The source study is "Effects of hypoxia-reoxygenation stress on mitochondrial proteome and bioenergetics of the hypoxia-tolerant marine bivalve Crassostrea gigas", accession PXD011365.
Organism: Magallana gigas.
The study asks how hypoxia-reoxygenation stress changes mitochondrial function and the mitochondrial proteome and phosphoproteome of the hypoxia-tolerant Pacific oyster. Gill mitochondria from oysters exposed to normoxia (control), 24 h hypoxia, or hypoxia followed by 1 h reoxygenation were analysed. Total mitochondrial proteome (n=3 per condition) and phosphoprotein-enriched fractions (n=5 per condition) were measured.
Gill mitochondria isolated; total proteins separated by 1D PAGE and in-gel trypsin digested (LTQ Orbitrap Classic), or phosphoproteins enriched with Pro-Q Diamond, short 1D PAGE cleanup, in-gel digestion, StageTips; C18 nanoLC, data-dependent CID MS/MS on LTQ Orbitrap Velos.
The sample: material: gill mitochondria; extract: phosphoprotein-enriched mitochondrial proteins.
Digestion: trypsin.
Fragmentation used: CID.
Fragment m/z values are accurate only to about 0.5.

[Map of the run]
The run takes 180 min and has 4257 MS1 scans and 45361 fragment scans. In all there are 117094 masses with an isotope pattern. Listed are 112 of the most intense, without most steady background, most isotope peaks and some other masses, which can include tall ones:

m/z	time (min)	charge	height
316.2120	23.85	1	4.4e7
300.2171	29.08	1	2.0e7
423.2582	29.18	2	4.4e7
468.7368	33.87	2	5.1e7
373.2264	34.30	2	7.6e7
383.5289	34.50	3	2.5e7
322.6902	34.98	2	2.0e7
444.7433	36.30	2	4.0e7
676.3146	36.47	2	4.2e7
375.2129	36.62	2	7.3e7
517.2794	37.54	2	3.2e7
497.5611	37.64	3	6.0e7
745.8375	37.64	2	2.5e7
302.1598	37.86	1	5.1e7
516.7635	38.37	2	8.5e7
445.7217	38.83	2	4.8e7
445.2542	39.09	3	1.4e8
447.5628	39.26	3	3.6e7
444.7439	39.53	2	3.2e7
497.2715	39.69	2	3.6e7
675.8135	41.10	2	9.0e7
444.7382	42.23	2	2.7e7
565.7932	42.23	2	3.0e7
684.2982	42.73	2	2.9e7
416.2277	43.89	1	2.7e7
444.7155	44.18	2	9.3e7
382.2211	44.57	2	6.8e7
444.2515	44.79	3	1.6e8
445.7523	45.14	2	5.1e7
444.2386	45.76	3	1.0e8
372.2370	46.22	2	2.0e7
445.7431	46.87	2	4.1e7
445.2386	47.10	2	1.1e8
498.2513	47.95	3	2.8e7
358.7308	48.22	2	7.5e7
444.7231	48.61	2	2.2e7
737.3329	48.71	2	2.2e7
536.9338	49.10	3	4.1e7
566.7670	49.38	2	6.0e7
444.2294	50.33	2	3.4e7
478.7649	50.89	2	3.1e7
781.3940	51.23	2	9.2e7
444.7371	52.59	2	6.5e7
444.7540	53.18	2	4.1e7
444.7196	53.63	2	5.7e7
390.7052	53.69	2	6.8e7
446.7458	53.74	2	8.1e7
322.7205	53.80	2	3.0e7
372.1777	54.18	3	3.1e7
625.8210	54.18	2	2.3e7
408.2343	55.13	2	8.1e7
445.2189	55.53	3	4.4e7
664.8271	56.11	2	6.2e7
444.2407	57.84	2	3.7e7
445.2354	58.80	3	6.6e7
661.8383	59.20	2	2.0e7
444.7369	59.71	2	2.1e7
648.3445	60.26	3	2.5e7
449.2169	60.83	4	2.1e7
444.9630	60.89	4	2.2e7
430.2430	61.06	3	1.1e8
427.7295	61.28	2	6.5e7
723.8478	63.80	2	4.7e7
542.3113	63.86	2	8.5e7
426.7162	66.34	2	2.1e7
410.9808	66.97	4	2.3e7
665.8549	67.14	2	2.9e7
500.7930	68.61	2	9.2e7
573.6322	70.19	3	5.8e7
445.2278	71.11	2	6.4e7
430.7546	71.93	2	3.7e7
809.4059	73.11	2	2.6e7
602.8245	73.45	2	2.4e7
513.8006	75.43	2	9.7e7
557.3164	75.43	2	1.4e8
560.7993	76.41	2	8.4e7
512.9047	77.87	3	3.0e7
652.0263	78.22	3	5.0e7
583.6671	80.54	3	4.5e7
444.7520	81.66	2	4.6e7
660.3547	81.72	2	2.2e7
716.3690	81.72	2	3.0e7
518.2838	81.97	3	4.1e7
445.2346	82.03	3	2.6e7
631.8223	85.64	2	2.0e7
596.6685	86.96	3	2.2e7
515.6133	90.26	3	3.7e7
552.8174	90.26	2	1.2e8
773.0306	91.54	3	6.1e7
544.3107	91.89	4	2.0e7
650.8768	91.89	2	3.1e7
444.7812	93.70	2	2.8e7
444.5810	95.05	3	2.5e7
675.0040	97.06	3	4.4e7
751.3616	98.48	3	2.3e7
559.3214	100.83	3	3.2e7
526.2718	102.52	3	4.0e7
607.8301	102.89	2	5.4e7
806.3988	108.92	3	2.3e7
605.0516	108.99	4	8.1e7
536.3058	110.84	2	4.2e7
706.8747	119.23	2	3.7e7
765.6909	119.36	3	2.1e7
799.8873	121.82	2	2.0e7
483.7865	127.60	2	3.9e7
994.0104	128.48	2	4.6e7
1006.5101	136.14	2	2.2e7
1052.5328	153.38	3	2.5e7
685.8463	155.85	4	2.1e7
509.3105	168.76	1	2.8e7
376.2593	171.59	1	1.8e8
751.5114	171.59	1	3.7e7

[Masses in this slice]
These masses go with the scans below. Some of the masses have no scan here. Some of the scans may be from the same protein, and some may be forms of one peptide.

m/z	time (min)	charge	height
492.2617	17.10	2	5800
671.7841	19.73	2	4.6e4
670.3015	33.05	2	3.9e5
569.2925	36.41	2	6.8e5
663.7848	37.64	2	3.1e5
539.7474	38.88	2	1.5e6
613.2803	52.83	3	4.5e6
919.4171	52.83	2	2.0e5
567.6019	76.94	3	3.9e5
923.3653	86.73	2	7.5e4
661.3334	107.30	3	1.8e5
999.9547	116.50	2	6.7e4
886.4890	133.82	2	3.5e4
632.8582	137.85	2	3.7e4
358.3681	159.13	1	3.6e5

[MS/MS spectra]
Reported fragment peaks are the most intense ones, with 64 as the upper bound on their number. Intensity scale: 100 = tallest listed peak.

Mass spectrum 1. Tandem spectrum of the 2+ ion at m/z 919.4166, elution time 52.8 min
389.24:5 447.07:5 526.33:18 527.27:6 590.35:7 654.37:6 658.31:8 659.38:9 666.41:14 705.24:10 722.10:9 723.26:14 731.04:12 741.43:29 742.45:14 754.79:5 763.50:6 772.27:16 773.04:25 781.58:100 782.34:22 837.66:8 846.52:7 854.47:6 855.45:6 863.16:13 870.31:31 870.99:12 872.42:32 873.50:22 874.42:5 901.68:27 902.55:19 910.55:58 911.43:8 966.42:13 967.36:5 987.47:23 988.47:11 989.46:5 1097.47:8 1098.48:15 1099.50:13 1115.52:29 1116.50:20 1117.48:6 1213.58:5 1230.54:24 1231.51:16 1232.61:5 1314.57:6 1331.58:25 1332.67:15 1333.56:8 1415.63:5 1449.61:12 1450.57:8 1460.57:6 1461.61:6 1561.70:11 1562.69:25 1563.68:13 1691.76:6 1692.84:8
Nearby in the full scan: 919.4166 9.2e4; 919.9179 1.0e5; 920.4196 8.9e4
Possible identities: {"LYTETDQDMSQHIEK": "99%"}
From: Complement component 1 Q subcomponent-binding protein, mitochondrial (CGI_10004885, K1PX73, Magallana gigas)
Peak identities:
y(13)^2 781.58
p-18^2 910.55
y(7) 872.42
y(6) 741.43
y(9) 1115.52
y(11) 1331.58
b(13) 1562.69
y(10) 1230.54
y(8) 987.47
y(7) M+1 873.50
y(9) M+1 1116.50
y(4) 526.33
y(10) M+1 1231.51
y(11) M+1 1332.67
y(9)-17 1098.48
b(6) 723.26
y(11)^2 666.41
y(6) M+1 742.45
b(13) M+1 1563.68
y(14)^2 863.16
y(9)-17 M+1 1099.50
b(8) 966.42
y(12)^2 731.04
b(12) 1449.61
y(8) M+1 988.47
y(13) 1561.70
b(6)-18 705.24
b(9) 1097.47
b(12) M+1 1450.57
b(14)^2 846.52
b(5)-18 590.35
b(14) 1691.76
y(12) M+1 1461.61
y(4) M+1 527.27
y(7)-17 855.45
y(12) 1460.57
y(7)-18 854.47
y(11)-17 1314.57
y(5) 654.37
b(8) M+1 967.36
y(3) 389.24
y(10)-17 1213.58

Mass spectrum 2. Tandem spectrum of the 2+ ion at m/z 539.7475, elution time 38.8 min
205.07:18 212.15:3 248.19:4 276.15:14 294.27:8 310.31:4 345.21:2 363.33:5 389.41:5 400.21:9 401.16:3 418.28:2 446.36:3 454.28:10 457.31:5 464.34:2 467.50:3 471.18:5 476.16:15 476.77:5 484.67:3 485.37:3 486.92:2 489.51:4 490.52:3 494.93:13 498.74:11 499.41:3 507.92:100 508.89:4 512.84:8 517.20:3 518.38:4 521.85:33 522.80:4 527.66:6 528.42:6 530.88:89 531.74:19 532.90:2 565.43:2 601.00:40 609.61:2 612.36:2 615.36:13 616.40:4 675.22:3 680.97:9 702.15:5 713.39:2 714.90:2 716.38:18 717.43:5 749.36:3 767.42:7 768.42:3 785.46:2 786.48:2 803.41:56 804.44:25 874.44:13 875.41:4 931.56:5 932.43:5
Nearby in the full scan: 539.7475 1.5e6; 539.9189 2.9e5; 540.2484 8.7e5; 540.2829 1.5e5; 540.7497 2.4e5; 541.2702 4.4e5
Possible identities: {"M(+15.99)GASTASYFK": "99%"}
From: Complement component 1 Q subcomponent-binding protein, mitochondrial (CGI_10004885, K1PX73, Magallana gigas)
Peak identities:
p-18^2 530.88
y(7) 803.41
y(7) M+1 804.44
y(6) 716.38
b(2) 205.07
b(3) 276.15
y(5) 615.36
y(8) 874.44
y(2) 294.27
b(8)-18 767.42
y(9) 931.56
y(3) 457.31
b(9) 932.43
y(6) M+1 717.43
y(5) M+1 616.40
y(8) M+1 875.41
a(3) 248.19
b(6)-18 517.20
b(8)-18 M+1 768.42
b(4)-18 345.21
b(5) 464.34

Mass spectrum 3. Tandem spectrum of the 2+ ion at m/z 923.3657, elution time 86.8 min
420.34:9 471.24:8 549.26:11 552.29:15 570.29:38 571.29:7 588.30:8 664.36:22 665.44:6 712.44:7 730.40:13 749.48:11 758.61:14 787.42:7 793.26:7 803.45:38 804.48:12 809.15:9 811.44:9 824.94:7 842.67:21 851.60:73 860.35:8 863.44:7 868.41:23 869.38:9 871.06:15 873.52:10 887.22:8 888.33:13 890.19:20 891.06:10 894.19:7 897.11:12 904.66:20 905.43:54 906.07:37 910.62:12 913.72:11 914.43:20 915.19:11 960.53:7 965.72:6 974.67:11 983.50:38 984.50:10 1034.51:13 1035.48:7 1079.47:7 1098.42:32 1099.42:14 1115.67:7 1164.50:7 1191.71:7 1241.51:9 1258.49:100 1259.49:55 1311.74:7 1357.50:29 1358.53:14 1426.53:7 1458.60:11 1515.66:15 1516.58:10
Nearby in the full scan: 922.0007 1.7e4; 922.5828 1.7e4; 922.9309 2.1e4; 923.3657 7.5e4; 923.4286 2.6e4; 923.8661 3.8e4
Possible identities: {"GSWGTVC(+57.02)DDGFDESDAK": "99%"}
From: Deleted in malignant brain tumors 1 protein (A0A8W8NNA0, Magallana gigas)
Peak identities:
y(11) 1258.49
y(15)^2 851.60
y(11) M+1 1259.49
y(9) 983.50
b(6)-18 570.29
y(10) 1098.42
y(12) 1357.50
y(8) 868.41
y(6) 664.36
p-18^2 914.43
y(14) 1515.66
y(12) M+1 1358.53
y(10) M+1 1099.42
y(14)^2 758.61
b(7)-18 730.40
y(13) 1458.60
y(5) 549.26
y(14)-18^2 749.48
y(14) M+1 1516.58
y(9) M+1 984.50
y(4) 420.34
y(7) 811.44
y(11)-17 1241.51
y(8) M+1 869.38
b(6) 588.30
b(5)-18 471.24
y(7)-18 793.26
b(11)-18 1164.50
b(8) 863.44
b(9)-18 960.53
b(13) 1426.53
y(6) M+1 665.44

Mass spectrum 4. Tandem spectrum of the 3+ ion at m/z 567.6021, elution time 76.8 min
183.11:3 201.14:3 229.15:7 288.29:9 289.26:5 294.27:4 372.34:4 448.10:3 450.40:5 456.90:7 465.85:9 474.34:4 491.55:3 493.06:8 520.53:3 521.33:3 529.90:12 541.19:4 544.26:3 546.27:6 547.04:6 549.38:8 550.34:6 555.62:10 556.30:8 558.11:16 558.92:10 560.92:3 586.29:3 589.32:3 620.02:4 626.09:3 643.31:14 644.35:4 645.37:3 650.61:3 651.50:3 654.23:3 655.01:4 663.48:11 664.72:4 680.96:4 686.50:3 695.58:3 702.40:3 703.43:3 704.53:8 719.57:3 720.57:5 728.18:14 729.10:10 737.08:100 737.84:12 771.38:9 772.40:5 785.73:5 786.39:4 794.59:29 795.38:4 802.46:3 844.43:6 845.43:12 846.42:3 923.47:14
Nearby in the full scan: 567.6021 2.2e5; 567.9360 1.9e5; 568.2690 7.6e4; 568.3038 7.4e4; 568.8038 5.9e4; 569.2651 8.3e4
Possible identities: {"LDFSHTTQQGYEFK": "99%"}
From: Deleted in malignant brain tumors 1 protein (A0A8W8NNA0, Magallana gigas)
Peak identities:
y(12)^2 737.08
y(13)^2 794.59
b(10)^2 558.11
y(5) 643.31
b(9)^2 529.90
y(11)^2 663.48
y(6) 771.38
b(8)^2 465.85
b(2) 229.15
y(6) M+1 772.40
y(7)^2 450.40
y(2) 294.27
y(5) M+1 644.35
y(4) 586.29
a(2) 201.14
b(7) 802.46

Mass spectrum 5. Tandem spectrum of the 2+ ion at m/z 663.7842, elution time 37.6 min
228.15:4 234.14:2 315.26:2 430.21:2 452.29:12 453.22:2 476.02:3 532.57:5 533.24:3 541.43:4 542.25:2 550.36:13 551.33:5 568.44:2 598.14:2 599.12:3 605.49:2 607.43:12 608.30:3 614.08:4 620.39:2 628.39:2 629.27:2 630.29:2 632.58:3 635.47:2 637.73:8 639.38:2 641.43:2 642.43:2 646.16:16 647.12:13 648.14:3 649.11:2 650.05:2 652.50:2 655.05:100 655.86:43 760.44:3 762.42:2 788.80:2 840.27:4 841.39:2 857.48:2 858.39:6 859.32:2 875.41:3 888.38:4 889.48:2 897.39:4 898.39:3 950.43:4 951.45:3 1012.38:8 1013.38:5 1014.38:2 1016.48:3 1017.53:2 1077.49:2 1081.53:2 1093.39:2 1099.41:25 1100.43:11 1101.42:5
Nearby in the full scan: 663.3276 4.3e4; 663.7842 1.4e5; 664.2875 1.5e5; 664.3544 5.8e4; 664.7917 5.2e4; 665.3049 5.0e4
Possible identities: {"INSN(+0.98)GC(+57.02)EVSMSK": "99%"}
From: Complement component 1 Q subcomponent-binding protein, mitochondrial (CGI_10004885, K1PX73, Magallana gigas)
Peak identities:
p-18^2 655.05
y(10) 1099.41
y(10)^2 550.36
y(4) 452.29
y(11)^2 607.43
y(10) M+1 1100.43
y(9) 1012.38
b(8)-17 858.39
y(9) M+1 1013.38
y(5) 551.33
y(8) 897.39
b(2) 228.15
y(7) 840.27
y(5)-18 533.24
b(8) 875.41
b(3) 315.26
y(4) M+1 453.22
b(6)-18 629.27
b(8)-17 M+1 859.32
y(10)-18 1081.53
y(2) 234.14
y(7) M+1 841.39
b(10) 1093.39

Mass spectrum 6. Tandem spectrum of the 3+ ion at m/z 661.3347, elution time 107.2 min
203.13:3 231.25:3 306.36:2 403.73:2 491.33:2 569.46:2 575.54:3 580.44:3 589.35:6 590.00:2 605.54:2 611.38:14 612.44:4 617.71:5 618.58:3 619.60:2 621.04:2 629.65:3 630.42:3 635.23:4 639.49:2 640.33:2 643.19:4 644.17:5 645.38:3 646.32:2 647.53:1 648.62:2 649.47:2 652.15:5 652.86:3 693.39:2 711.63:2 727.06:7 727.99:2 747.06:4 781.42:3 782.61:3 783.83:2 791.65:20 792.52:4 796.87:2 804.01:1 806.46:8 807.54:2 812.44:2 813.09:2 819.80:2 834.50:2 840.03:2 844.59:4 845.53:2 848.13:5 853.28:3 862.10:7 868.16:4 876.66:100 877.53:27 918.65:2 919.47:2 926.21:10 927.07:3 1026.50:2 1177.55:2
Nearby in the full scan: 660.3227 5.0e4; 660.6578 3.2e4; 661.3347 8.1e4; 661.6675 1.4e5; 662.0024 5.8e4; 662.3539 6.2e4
Possible identities: {"MVGLEDTVLENGIPMHAR": "99%"}
From: a variant or close relative of Kynurenine 3-monooxygenase (KMO, A0A8W8HU96, Magallana gigas)
Peak identities:
y(16)^2 876.66
y(14)^2 or b(15)-18^2 791.65
y(5) 611.38
y(17)^2 926.21
y(13)^2 727.06
y(15)^2 848.13
y(5) M+1 612.44
a(2) 203.13
b(2) 231.25
y(7) 781.42
y(10)^2 569.46

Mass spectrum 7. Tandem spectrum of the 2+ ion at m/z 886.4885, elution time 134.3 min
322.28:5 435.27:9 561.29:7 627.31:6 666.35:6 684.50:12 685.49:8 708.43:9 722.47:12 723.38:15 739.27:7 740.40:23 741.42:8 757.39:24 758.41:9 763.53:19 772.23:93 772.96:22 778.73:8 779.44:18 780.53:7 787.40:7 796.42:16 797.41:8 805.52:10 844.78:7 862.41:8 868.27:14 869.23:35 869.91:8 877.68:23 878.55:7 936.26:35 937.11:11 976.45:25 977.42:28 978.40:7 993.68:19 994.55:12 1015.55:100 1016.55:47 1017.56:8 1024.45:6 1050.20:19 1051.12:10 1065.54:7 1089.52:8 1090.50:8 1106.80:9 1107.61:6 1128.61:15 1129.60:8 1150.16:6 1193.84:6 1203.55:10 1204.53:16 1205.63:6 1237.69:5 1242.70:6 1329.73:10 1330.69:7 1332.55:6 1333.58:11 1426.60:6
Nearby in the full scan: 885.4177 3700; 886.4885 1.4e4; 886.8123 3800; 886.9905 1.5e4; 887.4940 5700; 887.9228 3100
Possible identities: {"TNINSNLPIEQIIFR": "99%"}
From: Deleted in malignant brain tumors 1 protein (A0A8W8NNA0, Magallana gigas)
Peak identities:
y(8) 1015.55
y(8) M+1 1016.55
b(7) 757.39
b(7)-17 740.40
p-18^2 877.68
y(9) 1128.61
y(12)^2 722.47
y(6) 805.52
y(11) 1329.73
y(3) 435.27
b(7) M+1 758.41
y(9) M+1 1129.60
b(7)-17 M+1 741.42
y(11) M+1 1330.69
b(7)-18 739.27
y(6)-18 787.40
y(10) 1242.70
b(6)-17 627.31
y(12)-17 1426.60
y(2) 322.28

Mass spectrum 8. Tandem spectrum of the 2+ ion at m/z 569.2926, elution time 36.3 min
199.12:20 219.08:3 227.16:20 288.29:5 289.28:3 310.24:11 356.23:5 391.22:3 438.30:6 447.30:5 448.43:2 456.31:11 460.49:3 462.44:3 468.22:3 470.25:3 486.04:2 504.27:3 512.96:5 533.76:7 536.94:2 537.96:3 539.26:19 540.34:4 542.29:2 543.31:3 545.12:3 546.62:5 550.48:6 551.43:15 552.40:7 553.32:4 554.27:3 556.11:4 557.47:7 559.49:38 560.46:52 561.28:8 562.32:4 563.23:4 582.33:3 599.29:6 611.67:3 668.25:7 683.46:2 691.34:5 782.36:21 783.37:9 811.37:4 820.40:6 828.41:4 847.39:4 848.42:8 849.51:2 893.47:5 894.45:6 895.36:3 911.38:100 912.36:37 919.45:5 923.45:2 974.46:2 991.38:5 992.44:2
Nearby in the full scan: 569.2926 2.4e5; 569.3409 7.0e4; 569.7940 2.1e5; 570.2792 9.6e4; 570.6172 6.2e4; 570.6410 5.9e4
Possible identities: {"LIENETQYK": "99%"}
From: Deleted in malignant brain tumors 1 protein (A0A8W8NNA0, Magallana gigas)
Peak identities:
y(7) 911.38
p-18^2 560.46
y(7) M+1 912.36
y(6) 782.36
b(2) 227.16
a(2) 199.12
y(4) 539.26
y(2) 310.24
y(7)^2 456.31
y(6) M+1 783.37
y(5) 668.25
b(5) 599.29
y(3) 438.30
y(7)-17 894.45
y(7)-18 893.47
b(8) 991.38
b(3) 356.23
y(4) M+1 540.34
b(7) 828.41
b(7)-17 811.37
y(7)-17 M+1 895.36
b(4) 470.25
b(5)-17 582.33
b(8) M+1 992.44
b(8)-17 974.46

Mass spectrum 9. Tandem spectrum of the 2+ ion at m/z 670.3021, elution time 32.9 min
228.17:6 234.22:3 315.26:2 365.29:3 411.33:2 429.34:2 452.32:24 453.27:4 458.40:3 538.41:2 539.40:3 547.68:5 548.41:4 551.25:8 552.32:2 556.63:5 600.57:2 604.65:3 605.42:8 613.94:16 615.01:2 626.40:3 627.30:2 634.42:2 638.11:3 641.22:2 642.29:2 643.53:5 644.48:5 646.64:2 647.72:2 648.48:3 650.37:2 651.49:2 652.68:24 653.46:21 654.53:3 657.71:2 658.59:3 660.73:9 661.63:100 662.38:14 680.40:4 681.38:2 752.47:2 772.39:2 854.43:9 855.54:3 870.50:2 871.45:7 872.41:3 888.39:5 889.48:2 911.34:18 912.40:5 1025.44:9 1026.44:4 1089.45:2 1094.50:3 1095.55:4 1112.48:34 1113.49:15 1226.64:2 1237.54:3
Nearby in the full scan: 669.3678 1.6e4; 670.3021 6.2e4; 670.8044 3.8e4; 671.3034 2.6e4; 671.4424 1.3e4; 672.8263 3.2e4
Relative to scan 5, this peptide measures about 13.04 Da heavier. Recurring here: scan 5's b(2), b(3), y(2), y(4) and y(5). Moved by the same mass, divided by the ion's charge: scan 5's b(8) to 888.39, y(9) to 1025.44, y(10) to 1112.48, y(11)^2 to 613.94.
Possible identities: {"INSNGC(+71.04)EVSMSK": "90%"}
From: Complement component 1 Q subcomponent-binding protein, mitochondrial (CGI_10004885, K1PX73, Magallana gigas)
Peak identities:
p-18^2 661.63
y(10) 1112.48
y(4) 452.32
y(8) 911.34
y(11)^2 613.94
y(10) M+1 1113.49
y(7) 854.43
y(9) 1025.44
y(5) 551.25
b(8)-17 871.45
b(2) 228.17
y(8) M+1 912.40
b(8) 888.39
y(4) M+1 453.27
y(6) 680.40
y(10)-17 1095.55
y(9) M+1 1026.44
y(7) M+1 855.54
a(5) 458.40
y(2) 234.22
y(3) 365.29
b(8)-17 M+1 872.41
y(10)-18 1094.50
y(11) 1226.64
b(7)-17 772.39
b(4)-18 411.33
b(8)-18 870.50
b(10)-17 1089.45
b(3) 315.26
y(6) M+1 681.38
b(8) M+1 889.48
y(5) M+1 552.32

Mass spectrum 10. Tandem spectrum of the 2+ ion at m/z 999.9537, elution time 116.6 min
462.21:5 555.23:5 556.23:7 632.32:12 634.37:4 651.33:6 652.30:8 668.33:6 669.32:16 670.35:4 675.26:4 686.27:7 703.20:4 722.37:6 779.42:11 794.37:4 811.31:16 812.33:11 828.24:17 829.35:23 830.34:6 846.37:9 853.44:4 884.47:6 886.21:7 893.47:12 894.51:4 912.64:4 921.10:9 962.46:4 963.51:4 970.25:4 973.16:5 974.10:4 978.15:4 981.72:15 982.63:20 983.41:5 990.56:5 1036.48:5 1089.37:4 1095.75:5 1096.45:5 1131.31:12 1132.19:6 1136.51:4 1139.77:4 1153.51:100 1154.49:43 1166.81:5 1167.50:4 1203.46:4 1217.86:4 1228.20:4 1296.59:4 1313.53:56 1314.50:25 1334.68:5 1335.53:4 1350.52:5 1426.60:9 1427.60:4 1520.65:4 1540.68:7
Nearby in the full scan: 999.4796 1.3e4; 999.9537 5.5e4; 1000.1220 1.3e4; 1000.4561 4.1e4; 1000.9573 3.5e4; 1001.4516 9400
Possible identities: {"GTWNNLC(+57.02)PYNFGIDEAK": "99%"}
From: a variant or close relative of Deleted in malignant brain tumors 1 protein (A0A8W8NNA0, Magallana gigas)
Peak identities:
y(10) 1153.51
y(11) 1313.53
y(10) M+1 1154.49
y(11) M+1 1314.50
b(7)-17 829.35
b(7)-18 828.24
b(6)-17 669.32
y(8) 893.47
y(6) 632.32
y(7) 779.42
y(15)^2 921.10
y(12) 1426.60
b(7) 846.37
b(6) 686.27
b(5)-17 556.23
y(13) 1540.68
b(7)-17 M+1 830.34
b(6)-18 668.33
b(11)-17 1350.52
y(4) 462.21
b(5)-18 555.23
y(12) M+1 1427.60
y(11)-17 1296.59
y(10)-17 1136.51
b(6)-17 M+1 670.35
b(10)-17 1203.46
b(9)-17 1089.37
y(8) M+1 894.51
b(13)-17 1520.65

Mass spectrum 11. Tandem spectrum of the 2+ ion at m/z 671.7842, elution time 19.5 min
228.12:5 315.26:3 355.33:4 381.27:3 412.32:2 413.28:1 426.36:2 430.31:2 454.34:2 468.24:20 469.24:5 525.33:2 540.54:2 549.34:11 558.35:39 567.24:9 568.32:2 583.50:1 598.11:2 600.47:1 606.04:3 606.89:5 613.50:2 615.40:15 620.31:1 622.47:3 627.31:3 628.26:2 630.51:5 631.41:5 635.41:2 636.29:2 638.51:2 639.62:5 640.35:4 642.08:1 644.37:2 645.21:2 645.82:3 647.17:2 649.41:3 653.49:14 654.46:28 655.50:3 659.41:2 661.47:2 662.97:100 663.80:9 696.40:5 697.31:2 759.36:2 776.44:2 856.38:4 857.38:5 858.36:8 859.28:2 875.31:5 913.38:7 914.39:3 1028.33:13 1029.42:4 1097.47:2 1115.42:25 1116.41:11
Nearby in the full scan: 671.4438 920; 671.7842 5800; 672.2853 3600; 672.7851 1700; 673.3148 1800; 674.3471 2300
Relative to scan 5, this peptide measures about 16.00 Da heavier. The peaks in common include that scan's b(2), b(3) and b(8). Shifted by that mass: that scan's y(4) to 468.24, y(5) to 567.24, y(7) to 856.38, y(8) to 913.38, y(9) to 1028.33.
Possible identities: {"INSN(+0.98)GC(+57.02)EVSM(+15.99)SK": "99%"}
From: Complement component 1 Q subcomponent-binding protein, mitochondrial (CGI_10004885, K1PX73, Magallana gigas)
Peak identities:
p-18^2 662.97
y(10)^2 558.35
y(10) 1115.42
y(4) 468.24
y(11)^2 615.40
y(9) 1028.33
y(5)-18 or y(10)-18^2 549.34
y(10) M+1 1116.41
y(5) 567.24
b(8)-17 858.36
y(8) 913.38
y(6) 696.40
b(8)-18 857.38
b(2) 228.12
b(8) 875.31
y(9) M+1 1029.42
y(7) 856.38
b(3) 315.26
y(8) M+1 914.39
y(3) 381.27
y(10)-18 1097.47
b(8)-17 M+1 859.28
b(4) 430.31
y(5) M+1 568.32
y(6) M+1 697.31

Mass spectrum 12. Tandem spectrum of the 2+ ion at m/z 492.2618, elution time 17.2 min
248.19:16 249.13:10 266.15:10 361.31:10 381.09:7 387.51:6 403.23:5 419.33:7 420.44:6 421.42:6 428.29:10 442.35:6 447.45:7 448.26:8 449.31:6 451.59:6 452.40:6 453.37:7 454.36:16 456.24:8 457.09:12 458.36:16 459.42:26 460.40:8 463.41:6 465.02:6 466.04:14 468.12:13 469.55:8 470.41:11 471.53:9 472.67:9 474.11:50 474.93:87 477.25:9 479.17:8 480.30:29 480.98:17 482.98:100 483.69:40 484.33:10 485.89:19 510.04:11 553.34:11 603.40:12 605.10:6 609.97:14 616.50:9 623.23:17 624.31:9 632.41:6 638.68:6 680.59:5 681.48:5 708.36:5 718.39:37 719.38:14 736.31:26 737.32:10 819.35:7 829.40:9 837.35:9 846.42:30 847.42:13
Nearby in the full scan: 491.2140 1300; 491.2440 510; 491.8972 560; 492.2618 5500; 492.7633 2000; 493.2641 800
Possible identities: {"HQDEILTK": "99%"}
From: Kynurenine 3-monooxygenase (KMO, A0A8W8HU96, Magallana gigas)
Peak identities:
p-18^2 482.98
y(4) 474.11
y(6) 718.39
y(7) 846.42
b(6) 736.31
b(5) 623.23
y(2) 248.19
y(6) M+1 719.38
y(7) M+1 847.42
y(5) 603.40
y(3) 361.31
b(2) 266.15
b(6) M+1 737.32
y(7)-17 829.40
b(7) 837.35
b(5) M+1 624.31
y(4)-18 456.24
b(3) 381.09
b(7)-18 819.35
a(6) 708.36

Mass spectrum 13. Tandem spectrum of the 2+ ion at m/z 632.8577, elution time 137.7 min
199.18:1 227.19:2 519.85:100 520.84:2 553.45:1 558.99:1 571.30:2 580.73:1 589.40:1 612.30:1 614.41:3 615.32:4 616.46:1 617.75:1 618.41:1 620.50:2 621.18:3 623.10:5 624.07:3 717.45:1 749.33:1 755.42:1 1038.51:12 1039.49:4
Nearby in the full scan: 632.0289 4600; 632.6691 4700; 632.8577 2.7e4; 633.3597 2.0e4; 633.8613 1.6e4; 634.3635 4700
Possible identities: {"LIPWLAFGGYK": "90%"}
From: Deleted in malignant brain tumors 1 protein (A0A8W8NNA0, Magallana gigas)
Peak identities:
y(9)^2 519.85
y(9) 1038.51
y(9) M+1 1039.49
b(2) 227.19
a(2) 199.18

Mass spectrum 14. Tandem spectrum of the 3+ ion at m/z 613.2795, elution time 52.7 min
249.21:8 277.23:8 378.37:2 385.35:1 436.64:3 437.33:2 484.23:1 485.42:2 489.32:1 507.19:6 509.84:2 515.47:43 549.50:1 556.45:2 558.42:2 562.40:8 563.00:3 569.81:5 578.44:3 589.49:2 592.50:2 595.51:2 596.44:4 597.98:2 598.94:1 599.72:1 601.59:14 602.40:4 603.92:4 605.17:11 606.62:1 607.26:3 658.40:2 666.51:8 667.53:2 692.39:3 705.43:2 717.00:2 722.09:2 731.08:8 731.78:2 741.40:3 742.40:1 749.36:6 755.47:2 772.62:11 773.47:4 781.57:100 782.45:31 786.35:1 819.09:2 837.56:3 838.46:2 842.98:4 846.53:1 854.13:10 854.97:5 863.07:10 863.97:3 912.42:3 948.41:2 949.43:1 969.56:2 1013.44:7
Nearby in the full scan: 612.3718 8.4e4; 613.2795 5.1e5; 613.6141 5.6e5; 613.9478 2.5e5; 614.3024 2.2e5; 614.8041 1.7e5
Same neutral mass as scan 1, in a different charge state and at about the same time. The peaks in common include scan 1's y(6), y(11)^2, y(12)^2, y(13)^2 and y(14)^2.
Possible identities: {"LYTETDQDMSQHIEK": "99%"}
From: Complement component 1 Q subcomponent-binding protein, mitochondrial (CGI_10004885, K1PX73, Magallana gigas)
Peak identities:
y(13)^2 781.57
y(13)-18^3 515.47
y(13)-18^2 or b(13)-18^2 772.62
y(14)-18^2 854.13
y(14)^2 863.07
y(12)^2 731.08
b(2) 277.23
y(11)^2 666.51
a(2) 249.21
b(4) 507.19
y(7)^2 436.64
y(6) 741.40
y(9)^2 558.42
b(8)-18 948.41
b(8)-18 M+1 949.43
y(6) M+1 742.40

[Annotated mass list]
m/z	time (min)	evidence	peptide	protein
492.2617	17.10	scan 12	HQDEILTK	KMO
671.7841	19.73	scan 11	INSN(+0.98)GC(+57.02)EVSM(+15.99)SK	Complement component 1 Q subcomponent-binding protein, mitochondrial (K1PX73)
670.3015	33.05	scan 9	INSNGC(+71.04)EVSMSK	Complement component 1 Q subcomponent-binding protein, mitochondrial (K1PX73)
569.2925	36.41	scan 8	LIENETQYK	Deleted in malignant brain tumors 1 protein (A0A8W8NNA0)
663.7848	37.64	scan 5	INSN(+0.98)GC(+57.02)EVSMSK	Complement component 1 Q subcomponent-binding protein, mitochondrial (K1PX73)
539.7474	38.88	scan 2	M(+15.99)GASTASYFK	Complement component 1 Q subcomponent-binding protein, mitochondrial (K1PX73)
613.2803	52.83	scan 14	LYTETDQDMSQHIEK	Complement component 1 Q subcomponent-binding protein, mitochondrial (K1PX73)
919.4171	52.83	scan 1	LYTETDQDMSQHIEK	Complement component 1 Q subcomponent-binding protein, mitochondrial (K1PX73)
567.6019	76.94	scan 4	LDFSHTTQQGYEFK	Deleted in malignant brain tumors 1 protein (A0A8W8NNA0)
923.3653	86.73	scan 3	GSWGTVC(+57.02)DDGFDESDAK	Deleted in malignant brain tumors 1 protein (A0A8W8NNA0)
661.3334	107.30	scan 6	MVGLEDTVLENGIPMHAR	a variant or close relative of KMO
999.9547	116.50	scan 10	GTWNNLC(+57.02)PYNFGIDEAK	a variant or close relative of Deleted in malignant brain tumors 1 protein (A0A8W8NNA0)
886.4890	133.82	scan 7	TNINSNLPIEQIIFR	Deleted in malignant brain tumors 1 protein (A0A8W8NNA0)
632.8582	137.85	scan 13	LIPWLAFGGYK	Deleted in malignant brain tumors 1 protein (A0A8W8NNA0)
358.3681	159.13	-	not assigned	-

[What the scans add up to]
- Scans 1, 2, 5, 9, 11 and 14: 3 peptides of Complement component 1 Q subcomponent-binding protein, mitochondrial (CGI_10004885, K1PX73, Magallana gigas). These scans cover residues 98-112, 120-129 and 133-144 of its 294 residues.
- Scans 3, 4, 7, 8, 10 and 13: 6 peptides of Deleted in malignant brain tumors 1 protein (A0A8W8NNA0, Magallana gigas) or of its close relatives.
- Scans 6 and 12: 2 peptides of Kynurenine 3-monooxygenase (KMO, A0A8W8HU96, Magallana gigas) or of its close relatives.